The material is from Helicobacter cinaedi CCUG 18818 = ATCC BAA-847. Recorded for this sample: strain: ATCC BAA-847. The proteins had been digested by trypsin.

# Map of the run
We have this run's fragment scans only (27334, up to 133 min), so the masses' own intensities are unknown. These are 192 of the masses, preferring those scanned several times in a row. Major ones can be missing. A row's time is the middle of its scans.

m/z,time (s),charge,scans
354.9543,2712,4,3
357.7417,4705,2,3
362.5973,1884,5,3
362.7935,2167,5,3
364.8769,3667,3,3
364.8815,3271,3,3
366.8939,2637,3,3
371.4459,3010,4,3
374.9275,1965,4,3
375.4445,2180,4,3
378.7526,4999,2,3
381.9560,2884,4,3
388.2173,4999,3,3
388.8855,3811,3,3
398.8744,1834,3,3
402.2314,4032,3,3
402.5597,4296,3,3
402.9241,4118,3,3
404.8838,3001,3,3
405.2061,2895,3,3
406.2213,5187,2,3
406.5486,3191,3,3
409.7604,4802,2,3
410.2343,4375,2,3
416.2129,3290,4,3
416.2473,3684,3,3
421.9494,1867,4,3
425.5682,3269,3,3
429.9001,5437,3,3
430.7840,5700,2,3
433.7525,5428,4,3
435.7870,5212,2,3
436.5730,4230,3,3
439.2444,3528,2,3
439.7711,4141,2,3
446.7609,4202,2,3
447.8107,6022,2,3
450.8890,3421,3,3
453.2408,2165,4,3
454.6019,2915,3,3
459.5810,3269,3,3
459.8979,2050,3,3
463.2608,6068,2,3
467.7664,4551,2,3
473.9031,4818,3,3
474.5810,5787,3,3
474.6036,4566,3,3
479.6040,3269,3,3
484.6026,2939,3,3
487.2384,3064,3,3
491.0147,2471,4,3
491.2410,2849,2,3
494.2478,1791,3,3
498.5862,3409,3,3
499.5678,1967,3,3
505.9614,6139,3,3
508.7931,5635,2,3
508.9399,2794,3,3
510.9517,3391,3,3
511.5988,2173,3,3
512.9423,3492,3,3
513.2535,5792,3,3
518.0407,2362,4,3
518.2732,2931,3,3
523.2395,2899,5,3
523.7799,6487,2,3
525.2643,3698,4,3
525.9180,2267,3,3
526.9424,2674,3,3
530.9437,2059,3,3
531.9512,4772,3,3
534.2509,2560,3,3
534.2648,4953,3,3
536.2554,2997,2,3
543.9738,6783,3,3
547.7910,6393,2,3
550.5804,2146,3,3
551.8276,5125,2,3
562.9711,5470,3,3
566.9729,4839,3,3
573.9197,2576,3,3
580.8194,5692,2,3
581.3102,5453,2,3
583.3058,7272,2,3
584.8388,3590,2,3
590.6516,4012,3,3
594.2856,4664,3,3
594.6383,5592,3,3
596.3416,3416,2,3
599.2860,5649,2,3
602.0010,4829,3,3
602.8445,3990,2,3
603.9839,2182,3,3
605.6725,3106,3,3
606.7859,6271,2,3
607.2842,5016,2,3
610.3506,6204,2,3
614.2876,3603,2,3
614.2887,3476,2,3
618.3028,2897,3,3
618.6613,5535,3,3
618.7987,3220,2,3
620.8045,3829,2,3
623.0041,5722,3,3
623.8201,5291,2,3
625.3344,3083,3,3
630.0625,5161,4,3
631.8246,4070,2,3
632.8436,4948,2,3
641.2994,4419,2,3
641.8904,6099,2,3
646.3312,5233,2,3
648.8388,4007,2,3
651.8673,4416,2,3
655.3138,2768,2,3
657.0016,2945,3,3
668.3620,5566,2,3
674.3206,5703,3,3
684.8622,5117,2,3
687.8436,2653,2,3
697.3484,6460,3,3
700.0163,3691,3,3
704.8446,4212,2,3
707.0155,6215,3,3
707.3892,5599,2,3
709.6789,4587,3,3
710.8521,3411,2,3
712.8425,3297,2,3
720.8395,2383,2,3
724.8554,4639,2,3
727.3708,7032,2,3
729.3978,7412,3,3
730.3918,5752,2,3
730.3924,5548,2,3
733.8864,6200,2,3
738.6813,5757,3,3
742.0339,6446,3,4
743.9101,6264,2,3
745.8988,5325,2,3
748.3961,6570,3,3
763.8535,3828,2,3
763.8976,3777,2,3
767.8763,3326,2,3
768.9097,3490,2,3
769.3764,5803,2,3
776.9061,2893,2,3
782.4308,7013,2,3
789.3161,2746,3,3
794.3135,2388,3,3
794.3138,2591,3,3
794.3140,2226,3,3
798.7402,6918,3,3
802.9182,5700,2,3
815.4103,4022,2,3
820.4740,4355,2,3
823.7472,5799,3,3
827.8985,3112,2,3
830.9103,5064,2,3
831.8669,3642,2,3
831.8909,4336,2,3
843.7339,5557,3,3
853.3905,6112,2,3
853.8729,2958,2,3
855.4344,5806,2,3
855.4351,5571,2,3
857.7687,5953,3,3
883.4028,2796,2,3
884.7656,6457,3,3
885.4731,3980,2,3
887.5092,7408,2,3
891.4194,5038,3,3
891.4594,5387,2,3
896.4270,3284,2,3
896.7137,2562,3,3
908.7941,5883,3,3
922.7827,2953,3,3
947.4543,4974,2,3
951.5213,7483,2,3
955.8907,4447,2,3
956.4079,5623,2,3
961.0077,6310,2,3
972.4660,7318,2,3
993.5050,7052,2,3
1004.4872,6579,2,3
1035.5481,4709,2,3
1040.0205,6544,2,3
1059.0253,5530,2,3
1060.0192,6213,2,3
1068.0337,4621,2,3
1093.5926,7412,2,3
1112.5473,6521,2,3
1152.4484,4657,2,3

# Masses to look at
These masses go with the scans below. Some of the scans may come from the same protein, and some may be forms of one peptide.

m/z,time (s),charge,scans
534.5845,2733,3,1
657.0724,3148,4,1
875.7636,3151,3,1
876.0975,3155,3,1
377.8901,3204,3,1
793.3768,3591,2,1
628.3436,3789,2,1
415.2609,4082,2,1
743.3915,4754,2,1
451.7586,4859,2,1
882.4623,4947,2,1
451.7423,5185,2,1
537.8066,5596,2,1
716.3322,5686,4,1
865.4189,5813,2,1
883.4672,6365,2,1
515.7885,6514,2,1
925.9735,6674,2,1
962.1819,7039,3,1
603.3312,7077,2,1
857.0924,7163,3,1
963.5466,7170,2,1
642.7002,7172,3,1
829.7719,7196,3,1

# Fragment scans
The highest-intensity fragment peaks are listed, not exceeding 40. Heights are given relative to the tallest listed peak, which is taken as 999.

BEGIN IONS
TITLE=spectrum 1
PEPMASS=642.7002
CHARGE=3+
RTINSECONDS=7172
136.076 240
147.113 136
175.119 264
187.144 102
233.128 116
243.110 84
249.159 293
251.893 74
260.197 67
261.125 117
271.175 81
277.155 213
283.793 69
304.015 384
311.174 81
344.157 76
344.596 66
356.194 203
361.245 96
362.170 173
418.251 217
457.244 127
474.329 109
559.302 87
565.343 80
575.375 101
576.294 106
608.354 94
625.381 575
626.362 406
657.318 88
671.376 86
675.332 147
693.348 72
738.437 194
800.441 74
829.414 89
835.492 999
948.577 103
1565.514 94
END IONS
Peak annotations: y1 (147.11), y2 (260.20), y3 (361.25), y4 (474.33), y5 (575.38), y6 (738.44), y7 (835.49), y7²⁺ (418.25), y8 (948.58), b2 (277.16), b6 (693.35), b6-H2O (675.33), a2 (249.16), int(PY-CO) (233.13), int(PY) (261.13), int(PYT) (362.17), imm(Y) (136.08)
Top candidate: IYVESTLATLPYTLTLK
Match confidence: 99%

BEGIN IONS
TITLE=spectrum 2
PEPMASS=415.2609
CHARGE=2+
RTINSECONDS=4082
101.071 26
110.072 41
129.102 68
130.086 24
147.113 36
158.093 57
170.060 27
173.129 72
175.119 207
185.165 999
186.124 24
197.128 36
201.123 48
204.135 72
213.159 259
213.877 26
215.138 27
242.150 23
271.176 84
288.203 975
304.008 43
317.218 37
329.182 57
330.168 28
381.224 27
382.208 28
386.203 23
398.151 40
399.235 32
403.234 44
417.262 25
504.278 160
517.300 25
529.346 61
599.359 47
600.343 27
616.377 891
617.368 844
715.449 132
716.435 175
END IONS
Peak annotations: y1 (175.12), y2 (288.20), y3 (403.23), y4 (504.28), y5 (617.37), y6 (716.44), b2 (213.16), y1-NH3 (158.09), y2-NH3 (271.18), y3-NH3 (386.20), y5-H2O (599.36), y5-NH3 (600.34), a2 (185.17), int(IT-H2O) (197.13), int(IT) (215.14), int(ITD) (330.17)
Top candidate: LVITDIR
Match confidence: 99%

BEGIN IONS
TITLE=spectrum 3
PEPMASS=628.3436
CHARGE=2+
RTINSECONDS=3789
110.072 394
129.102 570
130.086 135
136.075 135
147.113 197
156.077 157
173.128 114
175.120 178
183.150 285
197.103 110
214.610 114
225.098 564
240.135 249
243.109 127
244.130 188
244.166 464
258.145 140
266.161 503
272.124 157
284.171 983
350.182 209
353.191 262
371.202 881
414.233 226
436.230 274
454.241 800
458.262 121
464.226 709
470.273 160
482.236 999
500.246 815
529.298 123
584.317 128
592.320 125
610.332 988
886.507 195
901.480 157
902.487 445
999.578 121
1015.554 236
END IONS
Peak annotations: -
Top candidate: unassigned

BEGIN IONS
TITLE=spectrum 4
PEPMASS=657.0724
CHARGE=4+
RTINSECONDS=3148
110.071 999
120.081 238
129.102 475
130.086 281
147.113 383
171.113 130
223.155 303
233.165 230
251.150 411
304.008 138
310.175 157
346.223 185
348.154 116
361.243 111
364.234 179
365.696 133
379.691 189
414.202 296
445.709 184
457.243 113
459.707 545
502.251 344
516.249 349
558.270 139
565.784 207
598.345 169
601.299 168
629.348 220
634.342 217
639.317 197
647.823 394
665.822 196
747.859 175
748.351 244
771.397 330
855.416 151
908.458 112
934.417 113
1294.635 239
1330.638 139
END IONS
Peak annotations: y1 (147.11), y3 (361.24), y6 (634.34), y7 (771.40), y8 (908.46), y12 (1294.64), y12²⁺ (647.82), y14²⁺ (747.86), b2 (251.15), b3 (364.23), b5 (598.35), b6²⁺ (379.69), b7²⁺ (459.71), b8²⁺ (516.25), b9²⁺ (565.78), b10²⁺ (601.30), b11 (1330.64), b11²⁺ (665.82), y1-H2O (129.10), y1-NH3 (130.09), b3-H2O (346.22), a2 (223.16), int(VA) (171.11), imm(H) (110.07)
Top candidate: HLLPHC[Carbamidomethyl]C[Carbamidomethyl]IVAEPTSTHHTGDTIK picked at isotope +1
Match confidence: 99%

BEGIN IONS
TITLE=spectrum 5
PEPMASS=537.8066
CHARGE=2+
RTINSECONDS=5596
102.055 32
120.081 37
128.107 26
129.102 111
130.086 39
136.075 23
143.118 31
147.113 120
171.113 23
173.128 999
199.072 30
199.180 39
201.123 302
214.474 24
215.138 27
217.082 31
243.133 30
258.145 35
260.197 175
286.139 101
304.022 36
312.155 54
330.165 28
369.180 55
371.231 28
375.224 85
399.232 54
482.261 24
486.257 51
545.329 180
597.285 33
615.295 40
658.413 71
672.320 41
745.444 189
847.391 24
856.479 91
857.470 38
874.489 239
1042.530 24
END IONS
Peak annotations: y1 (147.11), y2 (260.20), y3 (375.22), y5 (545.33), y6 (658.41), y7 (745.44), y8 (874.49), b2 (201.12), b3 (330.17), y1-H2O (129.10), y1-NH3 (130.09), y8-H2O (856.48), b3-H2O (312.16), a2 (173.13), int(LG-CO) (143.12), int(LG) (171.11), int(ES-H2O) (199.07), int(LE-CO) (215.14), int(ES) (217.08), int(LE) (243.13), int(SLG) (258.15), int(GLD) (286.14), int(SLGL) (371.23), imm(E) (102.06)
Top candidate: SLESLGLDIK
Match confidence: 99%

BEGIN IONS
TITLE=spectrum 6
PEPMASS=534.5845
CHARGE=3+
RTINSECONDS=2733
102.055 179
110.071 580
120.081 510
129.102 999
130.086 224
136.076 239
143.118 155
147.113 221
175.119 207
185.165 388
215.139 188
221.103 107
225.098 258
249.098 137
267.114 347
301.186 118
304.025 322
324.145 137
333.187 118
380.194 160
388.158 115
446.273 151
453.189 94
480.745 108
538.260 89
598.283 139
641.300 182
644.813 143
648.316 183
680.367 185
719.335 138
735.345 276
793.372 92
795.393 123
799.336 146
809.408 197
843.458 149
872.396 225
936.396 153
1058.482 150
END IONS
Peak annotations: y1 (175.12), y4 (446.27), y6 (680.37), y7 (809.41), y9²⁺ (538.26), b3 (380.19), y9-NH3 (1058.48), b6-H2O²⁺ (388.16), a1 (102.06), a2 (215.14), imm(H) (110.07), imm(F) (120.08)
Top candidate: ELHM[Oxidation]HEEFSGLTR
Match confidence: 98%

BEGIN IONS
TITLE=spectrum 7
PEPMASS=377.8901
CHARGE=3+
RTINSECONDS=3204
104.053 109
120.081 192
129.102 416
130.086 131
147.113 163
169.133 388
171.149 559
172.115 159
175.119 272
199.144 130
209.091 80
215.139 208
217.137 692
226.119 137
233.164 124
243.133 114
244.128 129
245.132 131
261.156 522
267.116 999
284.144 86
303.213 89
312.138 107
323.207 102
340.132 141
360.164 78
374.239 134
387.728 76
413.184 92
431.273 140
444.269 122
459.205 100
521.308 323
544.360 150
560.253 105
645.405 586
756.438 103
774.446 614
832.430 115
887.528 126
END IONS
Peak annotations: y1 (175.12), y2 (303.21), y3 (431.27), y4 (544.36), y5 (645.41), y5²⁺ (323.21), y6 (774.45), y6²⁺ (387.73), y7 (887.53), y7²⁺ (444.27), b2 (245.13), y6-H2O (756.44), a2 (217.14), imm(M) (104.05)
Top candidate: IMLETLQKR
Match confidence: 99%

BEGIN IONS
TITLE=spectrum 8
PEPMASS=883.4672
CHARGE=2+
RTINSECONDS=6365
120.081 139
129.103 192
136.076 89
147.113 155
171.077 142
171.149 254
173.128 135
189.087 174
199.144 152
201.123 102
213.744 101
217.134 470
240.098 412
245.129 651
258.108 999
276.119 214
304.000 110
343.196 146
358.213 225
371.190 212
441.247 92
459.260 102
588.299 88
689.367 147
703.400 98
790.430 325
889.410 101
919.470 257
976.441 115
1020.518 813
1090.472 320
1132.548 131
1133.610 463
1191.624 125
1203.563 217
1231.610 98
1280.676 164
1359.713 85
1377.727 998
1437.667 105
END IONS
Peak annotations: y1 (147.11), y6 (703.40), y7 (790.43), y8 (919.47), y9 (1020.52), y10 (1133.61), y11 (1280.68), y12 (1377.73), y12²⁺ (689.37), b2 (189.09), b3 (276.12), y1-H2O (129.10), y12-H2O (1359.71), b2-H2O (171.08), b3-H2O (258.11), b4-H2O (371.19), int(SL-CO) (173.13), int(SL) (201.12), int(PF-CO) (217.13), int(PF) (245.13), int(LPF) (358.21), int(PFIT) (459.26), int(PFITE) (588.30), imm(F) (120.08)
Top candidate: TSSLPFITESNTELVK
Match confidence: 99%

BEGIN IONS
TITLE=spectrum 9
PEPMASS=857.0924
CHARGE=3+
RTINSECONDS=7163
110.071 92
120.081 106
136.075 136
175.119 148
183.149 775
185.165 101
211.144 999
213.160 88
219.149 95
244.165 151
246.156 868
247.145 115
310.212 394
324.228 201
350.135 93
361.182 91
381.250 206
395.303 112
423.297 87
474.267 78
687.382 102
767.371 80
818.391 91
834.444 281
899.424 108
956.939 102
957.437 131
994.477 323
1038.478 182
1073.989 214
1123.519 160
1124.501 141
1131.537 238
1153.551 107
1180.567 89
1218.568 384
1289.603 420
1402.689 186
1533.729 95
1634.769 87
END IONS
Peak annotations: y1 (175.12), y2 (246.16), y3 (361.18), y4 (474.27), y6 (687.38), y7 (834.44), y8 (994.48), y9 (1131.54), y10 (1218.57), y11 (1289.60), y12 (1402.69), y13 (1533.73), y13²⁺ (767.37), y14 (1634.77), y15²⁺ (899.42), y16²⁺ (956.94), y17²⁺ (1038.48), y18²⁺ (1073.99), y19²⁺ (1123.52), b2 (211.14), b3 (324.23), b4 (423.30), b20-H2O²⁺ (1153.55), a2 (183.15), a4 (395.30), int(LV-CO) (185.17), int(LV) (213.16), int(PLV) (310.21), int(AYD) (350.14), int(PLVA) (381.25), imm(H) (110.07), imm(F) (120.08), imm(Y) (136.08), y16²⁺ M+1 (957.44)
Top candidate: IPLVAYDYTMLASHC[Carbamidomethyl]FNVLDAR
Match confidence: 99%

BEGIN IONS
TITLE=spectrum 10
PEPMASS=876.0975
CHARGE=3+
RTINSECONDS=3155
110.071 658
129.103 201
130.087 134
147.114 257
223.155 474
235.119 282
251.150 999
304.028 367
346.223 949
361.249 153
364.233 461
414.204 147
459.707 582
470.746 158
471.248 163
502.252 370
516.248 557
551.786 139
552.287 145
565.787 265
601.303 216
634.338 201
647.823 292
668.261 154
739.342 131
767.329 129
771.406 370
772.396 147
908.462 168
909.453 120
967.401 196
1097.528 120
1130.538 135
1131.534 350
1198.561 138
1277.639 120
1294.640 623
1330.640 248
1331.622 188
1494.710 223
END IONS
Peak annotations: y1 (147.11), y3 (361.25), y6 (634.34), y7 (771.41), y8 (908.46), y12 (1294.64), y12²⁺ (647.82), y14 (1494.71), b2 (251.15), b3 (364.23), b7²⁺ (459.71), b8²⁺ (516.25), b9 (1130.54), b9²⁺ (565.79), b10²⁺ (601.30), b11 (1330.64), y1-H2O (129.10), y1-NH3 (130.09), y14-NH3²⁺ (739.34), b3-H2O (346.22), a2 (223.16), int(PH) (235.12), int(PHC[Carbamidomethyl]C[Carbamidomethyl]I) (668.26), int(PHC[Carbamidomethyl]C[Carbamidomethyl]IV) (767.33), imm(H) (110.07), b9 M+1 (1131.53)
Top candidate: HLLPHC[Carbamidomethyl]C[Carbamidomethyl]IVAEPTSTHHTGDTIK picked at isotope +2
Match confidence: 99%

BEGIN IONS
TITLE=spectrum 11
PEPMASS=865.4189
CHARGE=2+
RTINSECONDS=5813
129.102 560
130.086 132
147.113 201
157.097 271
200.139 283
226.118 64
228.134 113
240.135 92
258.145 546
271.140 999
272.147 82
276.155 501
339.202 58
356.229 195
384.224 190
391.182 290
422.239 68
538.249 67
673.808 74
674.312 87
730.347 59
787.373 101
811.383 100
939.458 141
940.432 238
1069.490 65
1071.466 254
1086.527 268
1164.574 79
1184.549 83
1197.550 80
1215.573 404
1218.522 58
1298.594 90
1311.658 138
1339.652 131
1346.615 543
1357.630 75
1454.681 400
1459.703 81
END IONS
Peak annotations: -
Top candidate: no peptide assigned

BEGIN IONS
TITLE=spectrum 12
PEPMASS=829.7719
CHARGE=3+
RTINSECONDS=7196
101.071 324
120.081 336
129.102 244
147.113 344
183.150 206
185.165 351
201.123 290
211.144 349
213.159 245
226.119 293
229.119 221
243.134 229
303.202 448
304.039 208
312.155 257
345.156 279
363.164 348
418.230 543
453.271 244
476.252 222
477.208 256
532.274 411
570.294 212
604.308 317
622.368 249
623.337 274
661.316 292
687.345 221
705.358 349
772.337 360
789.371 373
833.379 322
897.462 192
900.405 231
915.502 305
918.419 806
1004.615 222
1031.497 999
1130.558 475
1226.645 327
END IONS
Peak annotations: y1 (147.11), y3 (303.20), y4 (418.23), y5 (532.27), y6 (661.32), y7 (789.37), y8 (918.42), y9 (1031.50), y10 (1130.56), b3 (363.16), b4 (476.25), b5 (604.31), b6 (705.36), b8 (915.50), y1-H2O (129.10), y7-NH3 (772.34), y8-H2O (900.41), b3-H2O (345.16), b6-H2O (687.35), b11-H2O (1226.65), int(PL-CO) (183.15), int(LV-CO) (185.17), int(SL) (201.12), int(PL) (211.14), int(LV) (213.16), int(LE) (243.13), int(PLLE) (453.27), imm(Q) (101.07), imm(F) (120.08)
Top candidate: FSQIQTPLLESLVIEQENN[Deamidated]GVK
Match confidence: 98%

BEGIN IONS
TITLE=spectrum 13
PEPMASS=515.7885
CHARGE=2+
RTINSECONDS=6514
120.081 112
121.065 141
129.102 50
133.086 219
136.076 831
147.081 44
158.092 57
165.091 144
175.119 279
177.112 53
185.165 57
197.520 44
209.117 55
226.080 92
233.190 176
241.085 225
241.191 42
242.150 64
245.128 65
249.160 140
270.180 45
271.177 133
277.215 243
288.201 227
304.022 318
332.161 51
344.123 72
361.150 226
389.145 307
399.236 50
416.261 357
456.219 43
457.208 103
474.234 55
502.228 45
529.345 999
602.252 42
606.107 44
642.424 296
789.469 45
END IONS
Peak annotations: y1 (175.12), y2 (288.20), y3 (416.26), y4 (529.35), y5 (642.42), b2 (226.08), b3 (389.15), b4 (502.23), y1-NH3 (158.09), y2-NH3 (271.18), y3-NH3 (399.24), a3 (361.15), a4 (474.23), int(LQ) (242.15), imm(Y) (136.08)
Top candidate: [Gln->pyro-Glu]-QNYILQIR
Match confidence: 99%

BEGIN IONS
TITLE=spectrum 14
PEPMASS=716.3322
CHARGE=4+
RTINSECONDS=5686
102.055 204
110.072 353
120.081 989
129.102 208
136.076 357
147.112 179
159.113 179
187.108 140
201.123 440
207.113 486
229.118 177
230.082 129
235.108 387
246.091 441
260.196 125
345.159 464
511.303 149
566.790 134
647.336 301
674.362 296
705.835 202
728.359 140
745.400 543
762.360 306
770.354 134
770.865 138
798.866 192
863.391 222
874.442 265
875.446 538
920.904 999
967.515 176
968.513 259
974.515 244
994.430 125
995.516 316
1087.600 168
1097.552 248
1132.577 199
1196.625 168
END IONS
Peak annotations: -
Top candidate: unidentified

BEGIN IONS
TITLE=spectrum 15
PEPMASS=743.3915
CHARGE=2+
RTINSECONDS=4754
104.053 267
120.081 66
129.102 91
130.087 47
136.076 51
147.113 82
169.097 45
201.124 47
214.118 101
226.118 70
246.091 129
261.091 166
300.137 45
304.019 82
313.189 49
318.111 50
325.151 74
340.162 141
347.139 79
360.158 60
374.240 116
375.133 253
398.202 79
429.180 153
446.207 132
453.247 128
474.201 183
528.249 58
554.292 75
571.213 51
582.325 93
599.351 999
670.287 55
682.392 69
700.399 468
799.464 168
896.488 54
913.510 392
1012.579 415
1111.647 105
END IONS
Peak annotations: y1 (147.11), y3 (374.24), y5 (599.35), y6 (700.40), y7 (799.46), y8 (913.51), y9 (1012.58), y10 (1111.65), b3 (246.09), b4 (375.13), b5 (474.20), y1-H2O (129.10), y1-NH3 (130.09), y5-NH3 (582.33), y6-H2O (682.39), y8-NH3 (896.49), b7-NH3 (670.29), a4 (347.14), a5 (446.21), int(VT) (201.12), int(VN) (214.12), int(PQ) (226.12), int(ME) (261.09), int(VVN) (313.19), int(GME) (318.11), int(PQN) (340.16), int(MEV) (360.16), int(PQNL) (453.25), imm(M) (104.05)
Top candidate: GGMEVVNVTPQNLK
Match confidence: 99%

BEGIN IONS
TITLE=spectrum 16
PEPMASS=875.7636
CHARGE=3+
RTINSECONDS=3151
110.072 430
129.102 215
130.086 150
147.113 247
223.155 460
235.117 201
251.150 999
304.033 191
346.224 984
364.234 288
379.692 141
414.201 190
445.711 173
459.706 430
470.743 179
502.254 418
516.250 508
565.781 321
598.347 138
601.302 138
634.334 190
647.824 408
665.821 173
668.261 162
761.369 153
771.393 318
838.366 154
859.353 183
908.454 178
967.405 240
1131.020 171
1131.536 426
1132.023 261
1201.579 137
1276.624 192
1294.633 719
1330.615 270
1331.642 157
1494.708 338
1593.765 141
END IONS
Peak annotations: y1 (147.11), y6 (634.33), y7 (771.39), y8 (908.45), y12 (1294.63), y12²⁺ (647.82), y14 (1494.71), y15 (1593.77), y20²⁺ (1131.02), b2 (251.15), b3 (364.23), b5 (598.35), b6²⁺ (379.69), b7²⁺ (459.71), b8²⁺ (516.25), b9²⁺ (565.78), b10 (1201.58), b10²⁺ (601.30), b11 (1330.62), b11²⁺ (665.82), y1-H2O (129.10), y1-NH3 (130.09), y12-H2O (1276.62), b3-H2O (346.22), a2 (223.16), int(PH) (235.12), int(PHC[Carbamidomethyl]C[Carbamidomethyl]I) (668.26), imm(H) (110.07)
Top candidate: HLLPHC[Carbamidomethyl]C[Carbamidomethyl]IVAEPTSTHHTGDTIK picked at isotope +1
Match confidence: 99%

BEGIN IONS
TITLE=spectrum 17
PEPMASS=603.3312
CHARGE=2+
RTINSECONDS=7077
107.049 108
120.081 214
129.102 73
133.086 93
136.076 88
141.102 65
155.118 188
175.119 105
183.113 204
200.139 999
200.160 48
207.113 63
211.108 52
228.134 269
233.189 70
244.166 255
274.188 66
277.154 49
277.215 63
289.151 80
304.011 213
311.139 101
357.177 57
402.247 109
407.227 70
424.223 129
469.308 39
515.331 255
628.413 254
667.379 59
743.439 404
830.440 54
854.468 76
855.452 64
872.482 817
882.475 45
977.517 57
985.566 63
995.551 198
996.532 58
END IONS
Peak annotations: y2 (244.17), y3 (407.23), y5 (667.38), y6 (830.44), y7 (977.52), b2 (228.13), y1-H2O (129.10), b2-NH3 (211.11), a2 (200.14), int(LFY) (424.22), imm(F) (120.08), imm(Y) (136.08)
Top candidate: NLFYLFYPK picked at isotope +1
Match confidence: 90%

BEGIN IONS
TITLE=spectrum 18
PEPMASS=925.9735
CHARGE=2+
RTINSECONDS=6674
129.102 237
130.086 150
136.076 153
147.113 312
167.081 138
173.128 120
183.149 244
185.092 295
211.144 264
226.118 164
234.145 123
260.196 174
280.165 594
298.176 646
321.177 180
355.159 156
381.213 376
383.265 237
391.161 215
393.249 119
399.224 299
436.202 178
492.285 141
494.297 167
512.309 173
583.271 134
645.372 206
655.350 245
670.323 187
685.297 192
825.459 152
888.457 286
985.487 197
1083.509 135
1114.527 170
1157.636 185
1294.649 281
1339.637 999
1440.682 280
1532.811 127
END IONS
Peak annotations: y1 (147.11), y2 (260.20), y4 (492.29), y5 (655.35), y7 (825.46), y8 (985.49), y9 (1114.53), y11 (1339.64), y11²⁺ (670.32), y12 (1440.68), b2 (211.14), b3 (298.18), b5 (512.31), b10 (1083.51), y1-H2O (129.10), y1-NH3 (130.09), b3-H2O (280.17), b4-H2O (393.25), b5-H2O (494.30), a2 (183.15), int(PS-H2O) (167.08), int(PS) (185.09), int(PQ) (226.12), int(PQE) (355.16), int(PSIT) (399.22), int(PQEC[Carbamidomethyl]GI) (685.30), imm(Y) (136.08)
Top candidate: LPSITPQEC[Carbamidomethyl]GIYTMIK
Match confidence: 99%

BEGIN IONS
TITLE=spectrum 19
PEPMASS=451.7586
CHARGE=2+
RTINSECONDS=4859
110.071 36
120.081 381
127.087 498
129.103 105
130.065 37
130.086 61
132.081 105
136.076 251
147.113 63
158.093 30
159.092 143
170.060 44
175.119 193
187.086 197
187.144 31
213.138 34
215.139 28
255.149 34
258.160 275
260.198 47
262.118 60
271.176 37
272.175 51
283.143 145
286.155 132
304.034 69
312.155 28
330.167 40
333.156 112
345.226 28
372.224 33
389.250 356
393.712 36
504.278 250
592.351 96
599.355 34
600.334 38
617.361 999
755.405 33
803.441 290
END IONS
Peak annotations: y1 (175.12), y3 (389.25), y4 (504.28), y5 (617.36), y6 (803.44), b2 (286.16), y1-NH3 (158.09), y2-NH3 (271.18), y3-NH3 (372.22), y5-H2O (599.36), y5-NH3 (600.33), y6-NH3²⁺ (393.71), a2 (258.16), int(TI-CO) (187.14), int(TI) (215.14), int(LDT-H2O) (312.16), int(LDT) (330.17), imm(W) (159.09)
Top candidate: VWLDTIR
Match confidence: 99%

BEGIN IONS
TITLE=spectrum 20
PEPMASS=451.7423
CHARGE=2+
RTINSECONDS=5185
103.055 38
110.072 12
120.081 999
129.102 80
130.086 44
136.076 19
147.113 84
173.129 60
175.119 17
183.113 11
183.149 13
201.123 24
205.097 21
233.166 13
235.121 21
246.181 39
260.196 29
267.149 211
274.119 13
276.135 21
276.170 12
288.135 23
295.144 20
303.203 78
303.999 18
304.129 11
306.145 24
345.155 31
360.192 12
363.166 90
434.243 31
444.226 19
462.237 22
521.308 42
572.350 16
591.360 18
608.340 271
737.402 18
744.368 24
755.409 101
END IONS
Peak annotations: y1 (147.11), y2 (246.18), y3 (303.20), y5 (521.31), y6 (608.34), y7 (755.41), b2 (295.14), y1-H2O (129.10), y1-NH3 (130.09), y7-H2O (737.40), a2 (267.15), int(FG) (205.10), int(AFG) (276.14), int(FSA-H2O) (288.14), int(FSA) (306.15), int(SAFG) (363.17), imm(F) (120.08)
Top candidate: FFSAFGVK
Match confidence: 99%

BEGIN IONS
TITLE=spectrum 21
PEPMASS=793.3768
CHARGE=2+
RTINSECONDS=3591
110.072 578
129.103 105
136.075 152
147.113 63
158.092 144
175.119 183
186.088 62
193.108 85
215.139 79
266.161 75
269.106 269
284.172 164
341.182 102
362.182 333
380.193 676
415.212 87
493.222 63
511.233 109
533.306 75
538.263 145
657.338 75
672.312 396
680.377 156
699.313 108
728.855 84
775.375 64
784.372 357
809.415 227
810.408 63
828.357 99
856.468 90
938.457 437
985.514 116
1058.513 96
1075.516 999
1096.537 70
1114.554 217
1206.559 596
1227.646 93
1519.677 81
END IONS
Compared with scan 6, this peptide measures about 15.99 Da lighter. The peaks in common include scan 6's b3, y1, y6, y7 and y9²⁺.
Peak annotations: y1 (175.12), y5 (533.31), y6 (680.38), y7 (809.42), y8 (938.46), y9 (1075.52), y9²⁺ (538.26), y10 (1206.56), y11²⁺ (672.31), y12²⁺ (728.86), b3 (380.19), b4 (511.23), y1-NH3 (158.09), b3-H2O (362.18), b4-H2O (493.22), a2 (215.14), p-H2O²⁺ (784.37), int(HM) (269.11), imm(H) (110.07)
Top candidate: ELHMHEEFSGLTR
Match confidence: 99%
Another precursor seems to contribute: VGTTLEEAKEIMHK/2 at m/z 793.42, with y1 (147.11), y2 (284.17), y3 (415.21), y5 (657.34), y7 (856.47), y8 (985.51), y9 (1114.55), y10 (1227.65)

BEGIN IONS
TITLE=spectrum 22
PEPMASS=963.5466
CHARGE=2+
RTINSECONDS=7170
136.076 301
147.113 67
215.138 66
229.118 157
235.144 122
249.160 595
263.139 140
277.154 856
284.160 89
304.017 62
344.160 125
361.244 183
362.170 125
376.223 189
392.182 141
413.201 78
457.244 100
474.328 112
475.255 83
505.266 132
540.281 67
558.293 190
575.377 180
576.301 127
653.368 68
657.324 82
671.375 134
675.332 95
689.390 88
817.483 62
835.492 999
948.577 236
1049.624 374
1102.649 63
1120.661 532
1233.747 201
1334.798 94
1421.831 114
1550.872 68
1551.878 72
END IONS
Same neutral mass as scan 1, at another charge and at about the same time. Recurring here: scan 1's b2, y1, y3, y4, y5, y7 and y8.
Peak annotations: y1 (147.11), y3 (361.24), y4 (474.33), y5 (575.38), y7 (835.49), y8 (948.58), y9 (1049.62), y10 (1120.66), y11 (1233.75), y12 (1334.80), y13 (1421.83), y14 (1550.87), b2 (277.15), b3 (376.22), b4 (505.27), y7-H2O (817.48), y10-H2O (1102.65), b6-H2O (675.33), a2 (249.16), int(TL) (215.14), int(VE) (229.12), int(YV-CO) (235.14), int(YV) (263.14), int(PYT-H2O) (344.16), int(PYT) (362.17), int(YVE) (392.18), int(TLPY) (475.26), int(PYTLT) (576.30), int(PYTLTL) (689.39), imm(Y) (136.08), y14 M+1 (1551.88)
Top candidate: IYVESTLATLPYTLTLK
Match confidence: 99%

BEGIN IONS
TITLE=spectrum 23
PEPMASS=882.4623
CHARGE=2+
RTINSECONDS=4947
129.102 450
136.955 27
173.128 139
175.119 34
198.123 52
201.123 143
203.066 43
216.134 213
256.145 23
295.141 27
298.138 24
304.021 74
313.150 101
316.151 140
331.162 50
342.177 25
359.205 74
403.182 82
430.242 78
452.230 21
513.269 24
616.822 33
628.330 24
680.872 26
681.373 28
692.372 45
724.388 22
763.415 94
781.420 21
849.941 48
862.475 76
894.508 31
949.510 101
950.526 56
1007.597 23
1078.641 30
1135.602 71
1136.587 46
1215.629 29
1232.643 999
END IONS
Peak annotations: y1 (175.12), y3 (359.21), y4 (430.24), y6 (692.37), y7 (763.42), y8 (862.48), y9 (949.51), y11 (1232.64), y11²⁺ (616.82), y12²⁺ (680.87), y13²⁺ (724.39), b2 (201.12), b3 (316.15), b4 (403.18), b6 (628.33), y3-NH3 (342.18), b3-H2O (298.14), b5-H2O (513.27), a2 (173.13), int(SK-H2O) (198.12), int(DS) (203.07), int(SK) (216.13), int(DSK-H2O) (313.15), int(DSK) (331.16), y12²⁺ M+1 (681.37)
Top candidate: SLDSKPWSVAYVAPSR picked at isotope +1
Match confidence: 99%

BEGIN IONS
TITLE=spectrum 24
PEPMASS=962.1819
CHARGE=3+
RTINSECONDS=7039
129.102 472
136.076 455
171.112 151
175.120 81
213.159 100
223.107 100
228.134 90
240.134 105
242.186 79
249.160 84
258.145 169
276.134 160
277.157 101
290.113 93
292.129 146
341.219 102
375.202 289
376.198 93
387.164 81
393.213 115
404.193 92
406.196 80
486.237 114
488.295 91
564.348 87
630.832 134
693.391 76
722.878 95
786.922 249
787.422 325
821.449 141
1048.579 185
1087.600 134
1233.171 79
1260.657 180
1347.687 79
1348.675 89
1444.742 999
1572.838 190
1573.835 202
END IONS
Peak annotations: y1 (175.12), y4 (564.35), y5 (693.39), y6 (821.45), y8 (1048.58), y10 (1260.66), y10²⁺ (630.83), y11 (1347.69), y12 (1444.74), y12²⁺ (722.88), y13 (1572.84), y13²⁺ (786.92), b2 (171.11), b3 (258.15), b3-H2O (240.13), int(VL) (213.16), int(QV) (228.13), int(IK) (242.19), int(QF) (276.13), int(YQ) (292.13), int(QVL) (341.22), int(FQV) (375.20), int(QFQ) (404.19), int(ELY) (406.20), imm(Y) (136.08), y13²⁺ M+1 (787.42), y13 M+1 (1573.84)
Top candidate: LGSYYQFQVLIKPSPDNIQELYLR
Match confidence: 90%

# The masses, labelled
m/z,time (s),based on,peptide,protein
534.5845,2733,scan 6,ELHM[Oxidation]HEEFSGLTR,hyaC
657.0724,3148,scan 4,HLLPHC[Carbamidomethyl]C[Carbamidomethyl]IVAEPTSTHHTGDTIK picked at isotope +1,dapE
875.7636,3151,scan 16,HLLPHC[Carbamidomethyl]C[Carbamidomethyl]IVAEPTSTHHTGDTIK picked at isotope +1,dapE
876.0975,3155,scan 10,HLLPHC[Carbamidomethyl]C[Carbamidomethyl]IVAEPTSTHHTGDTIK picked at isotope +2,dapE
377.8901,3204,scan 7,IMLETLQKR,dapE
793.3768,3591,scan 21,ELHMHEEFSGLTR,hyaC
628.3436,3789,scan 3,no label,-
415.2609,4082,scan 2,LVITDIR,dapE
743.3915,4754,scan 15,GGMEVVNVTPQNLK,dapE
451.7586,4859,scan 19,VWLDTIR,hyaC
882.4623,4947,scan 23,SLDSKPWSVAYVAPSR picked at isotope +1,glyQ
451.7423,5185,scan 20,FFSAFGVK,dapE
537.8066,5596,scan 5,SLESLGLDIK,glyQ
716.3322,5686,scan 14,no label,-
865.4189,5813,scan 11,no label,-
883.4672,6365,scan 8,TSSLPFITESNTELVK,dapE
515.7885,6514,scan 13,[Gln->pyro-Glu]-QNYILQIR,glyQ
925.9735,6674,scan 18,LPSITPQEC[Carbamidomethyl]GIYTMIK,dapE
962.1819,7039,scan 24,LGSYYQFQVLIKPSPDNIQELYLR,glyQ
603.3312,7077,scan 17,NLFYLFYPK picked at isotope +1,dapE
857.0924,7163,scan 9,IPLVAYDYTMLASHC[Carbamidomethyl]FNVLDAR,glyQ
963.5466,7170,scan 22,IYVESTLATLPYTLTLK,dapE
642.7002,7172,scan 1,IYVESTLATLPYTLTLK,dapE
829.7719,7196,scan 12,FSQIQTPLLESLVIEQENN[Deamidated]GVK,dapE

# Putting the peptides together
- Scans 1, 2, 4, 7, 8, 10, 12, 15, 16, 17, 18, 20 and 22: 10 peptides of Succinyl-diaminopimelate desuccinylase (dapE, A0AAI8MMF6). These scans cover residues 12-27, 30-60, 150-181, 238-258, 276-308 and 335-342 of its 387 residues.
- Scans 5, 9, 13, 23 and 24: 5 peptides of Glycine--tRNA ligase alpha subunit (glyQ, A0AAI8QGE5). These scans cover residues 43-58, 72-105, 231-252 and 261-268 of its 295 residues.
- Scans 6, 19 and 21: 2 peptides of Ni/Fe hydrogenase cytochrome b subunit (hyaC, A0AAI8QGJ8). These scans cover residues 10-22 and 127-133 of its 252 residues.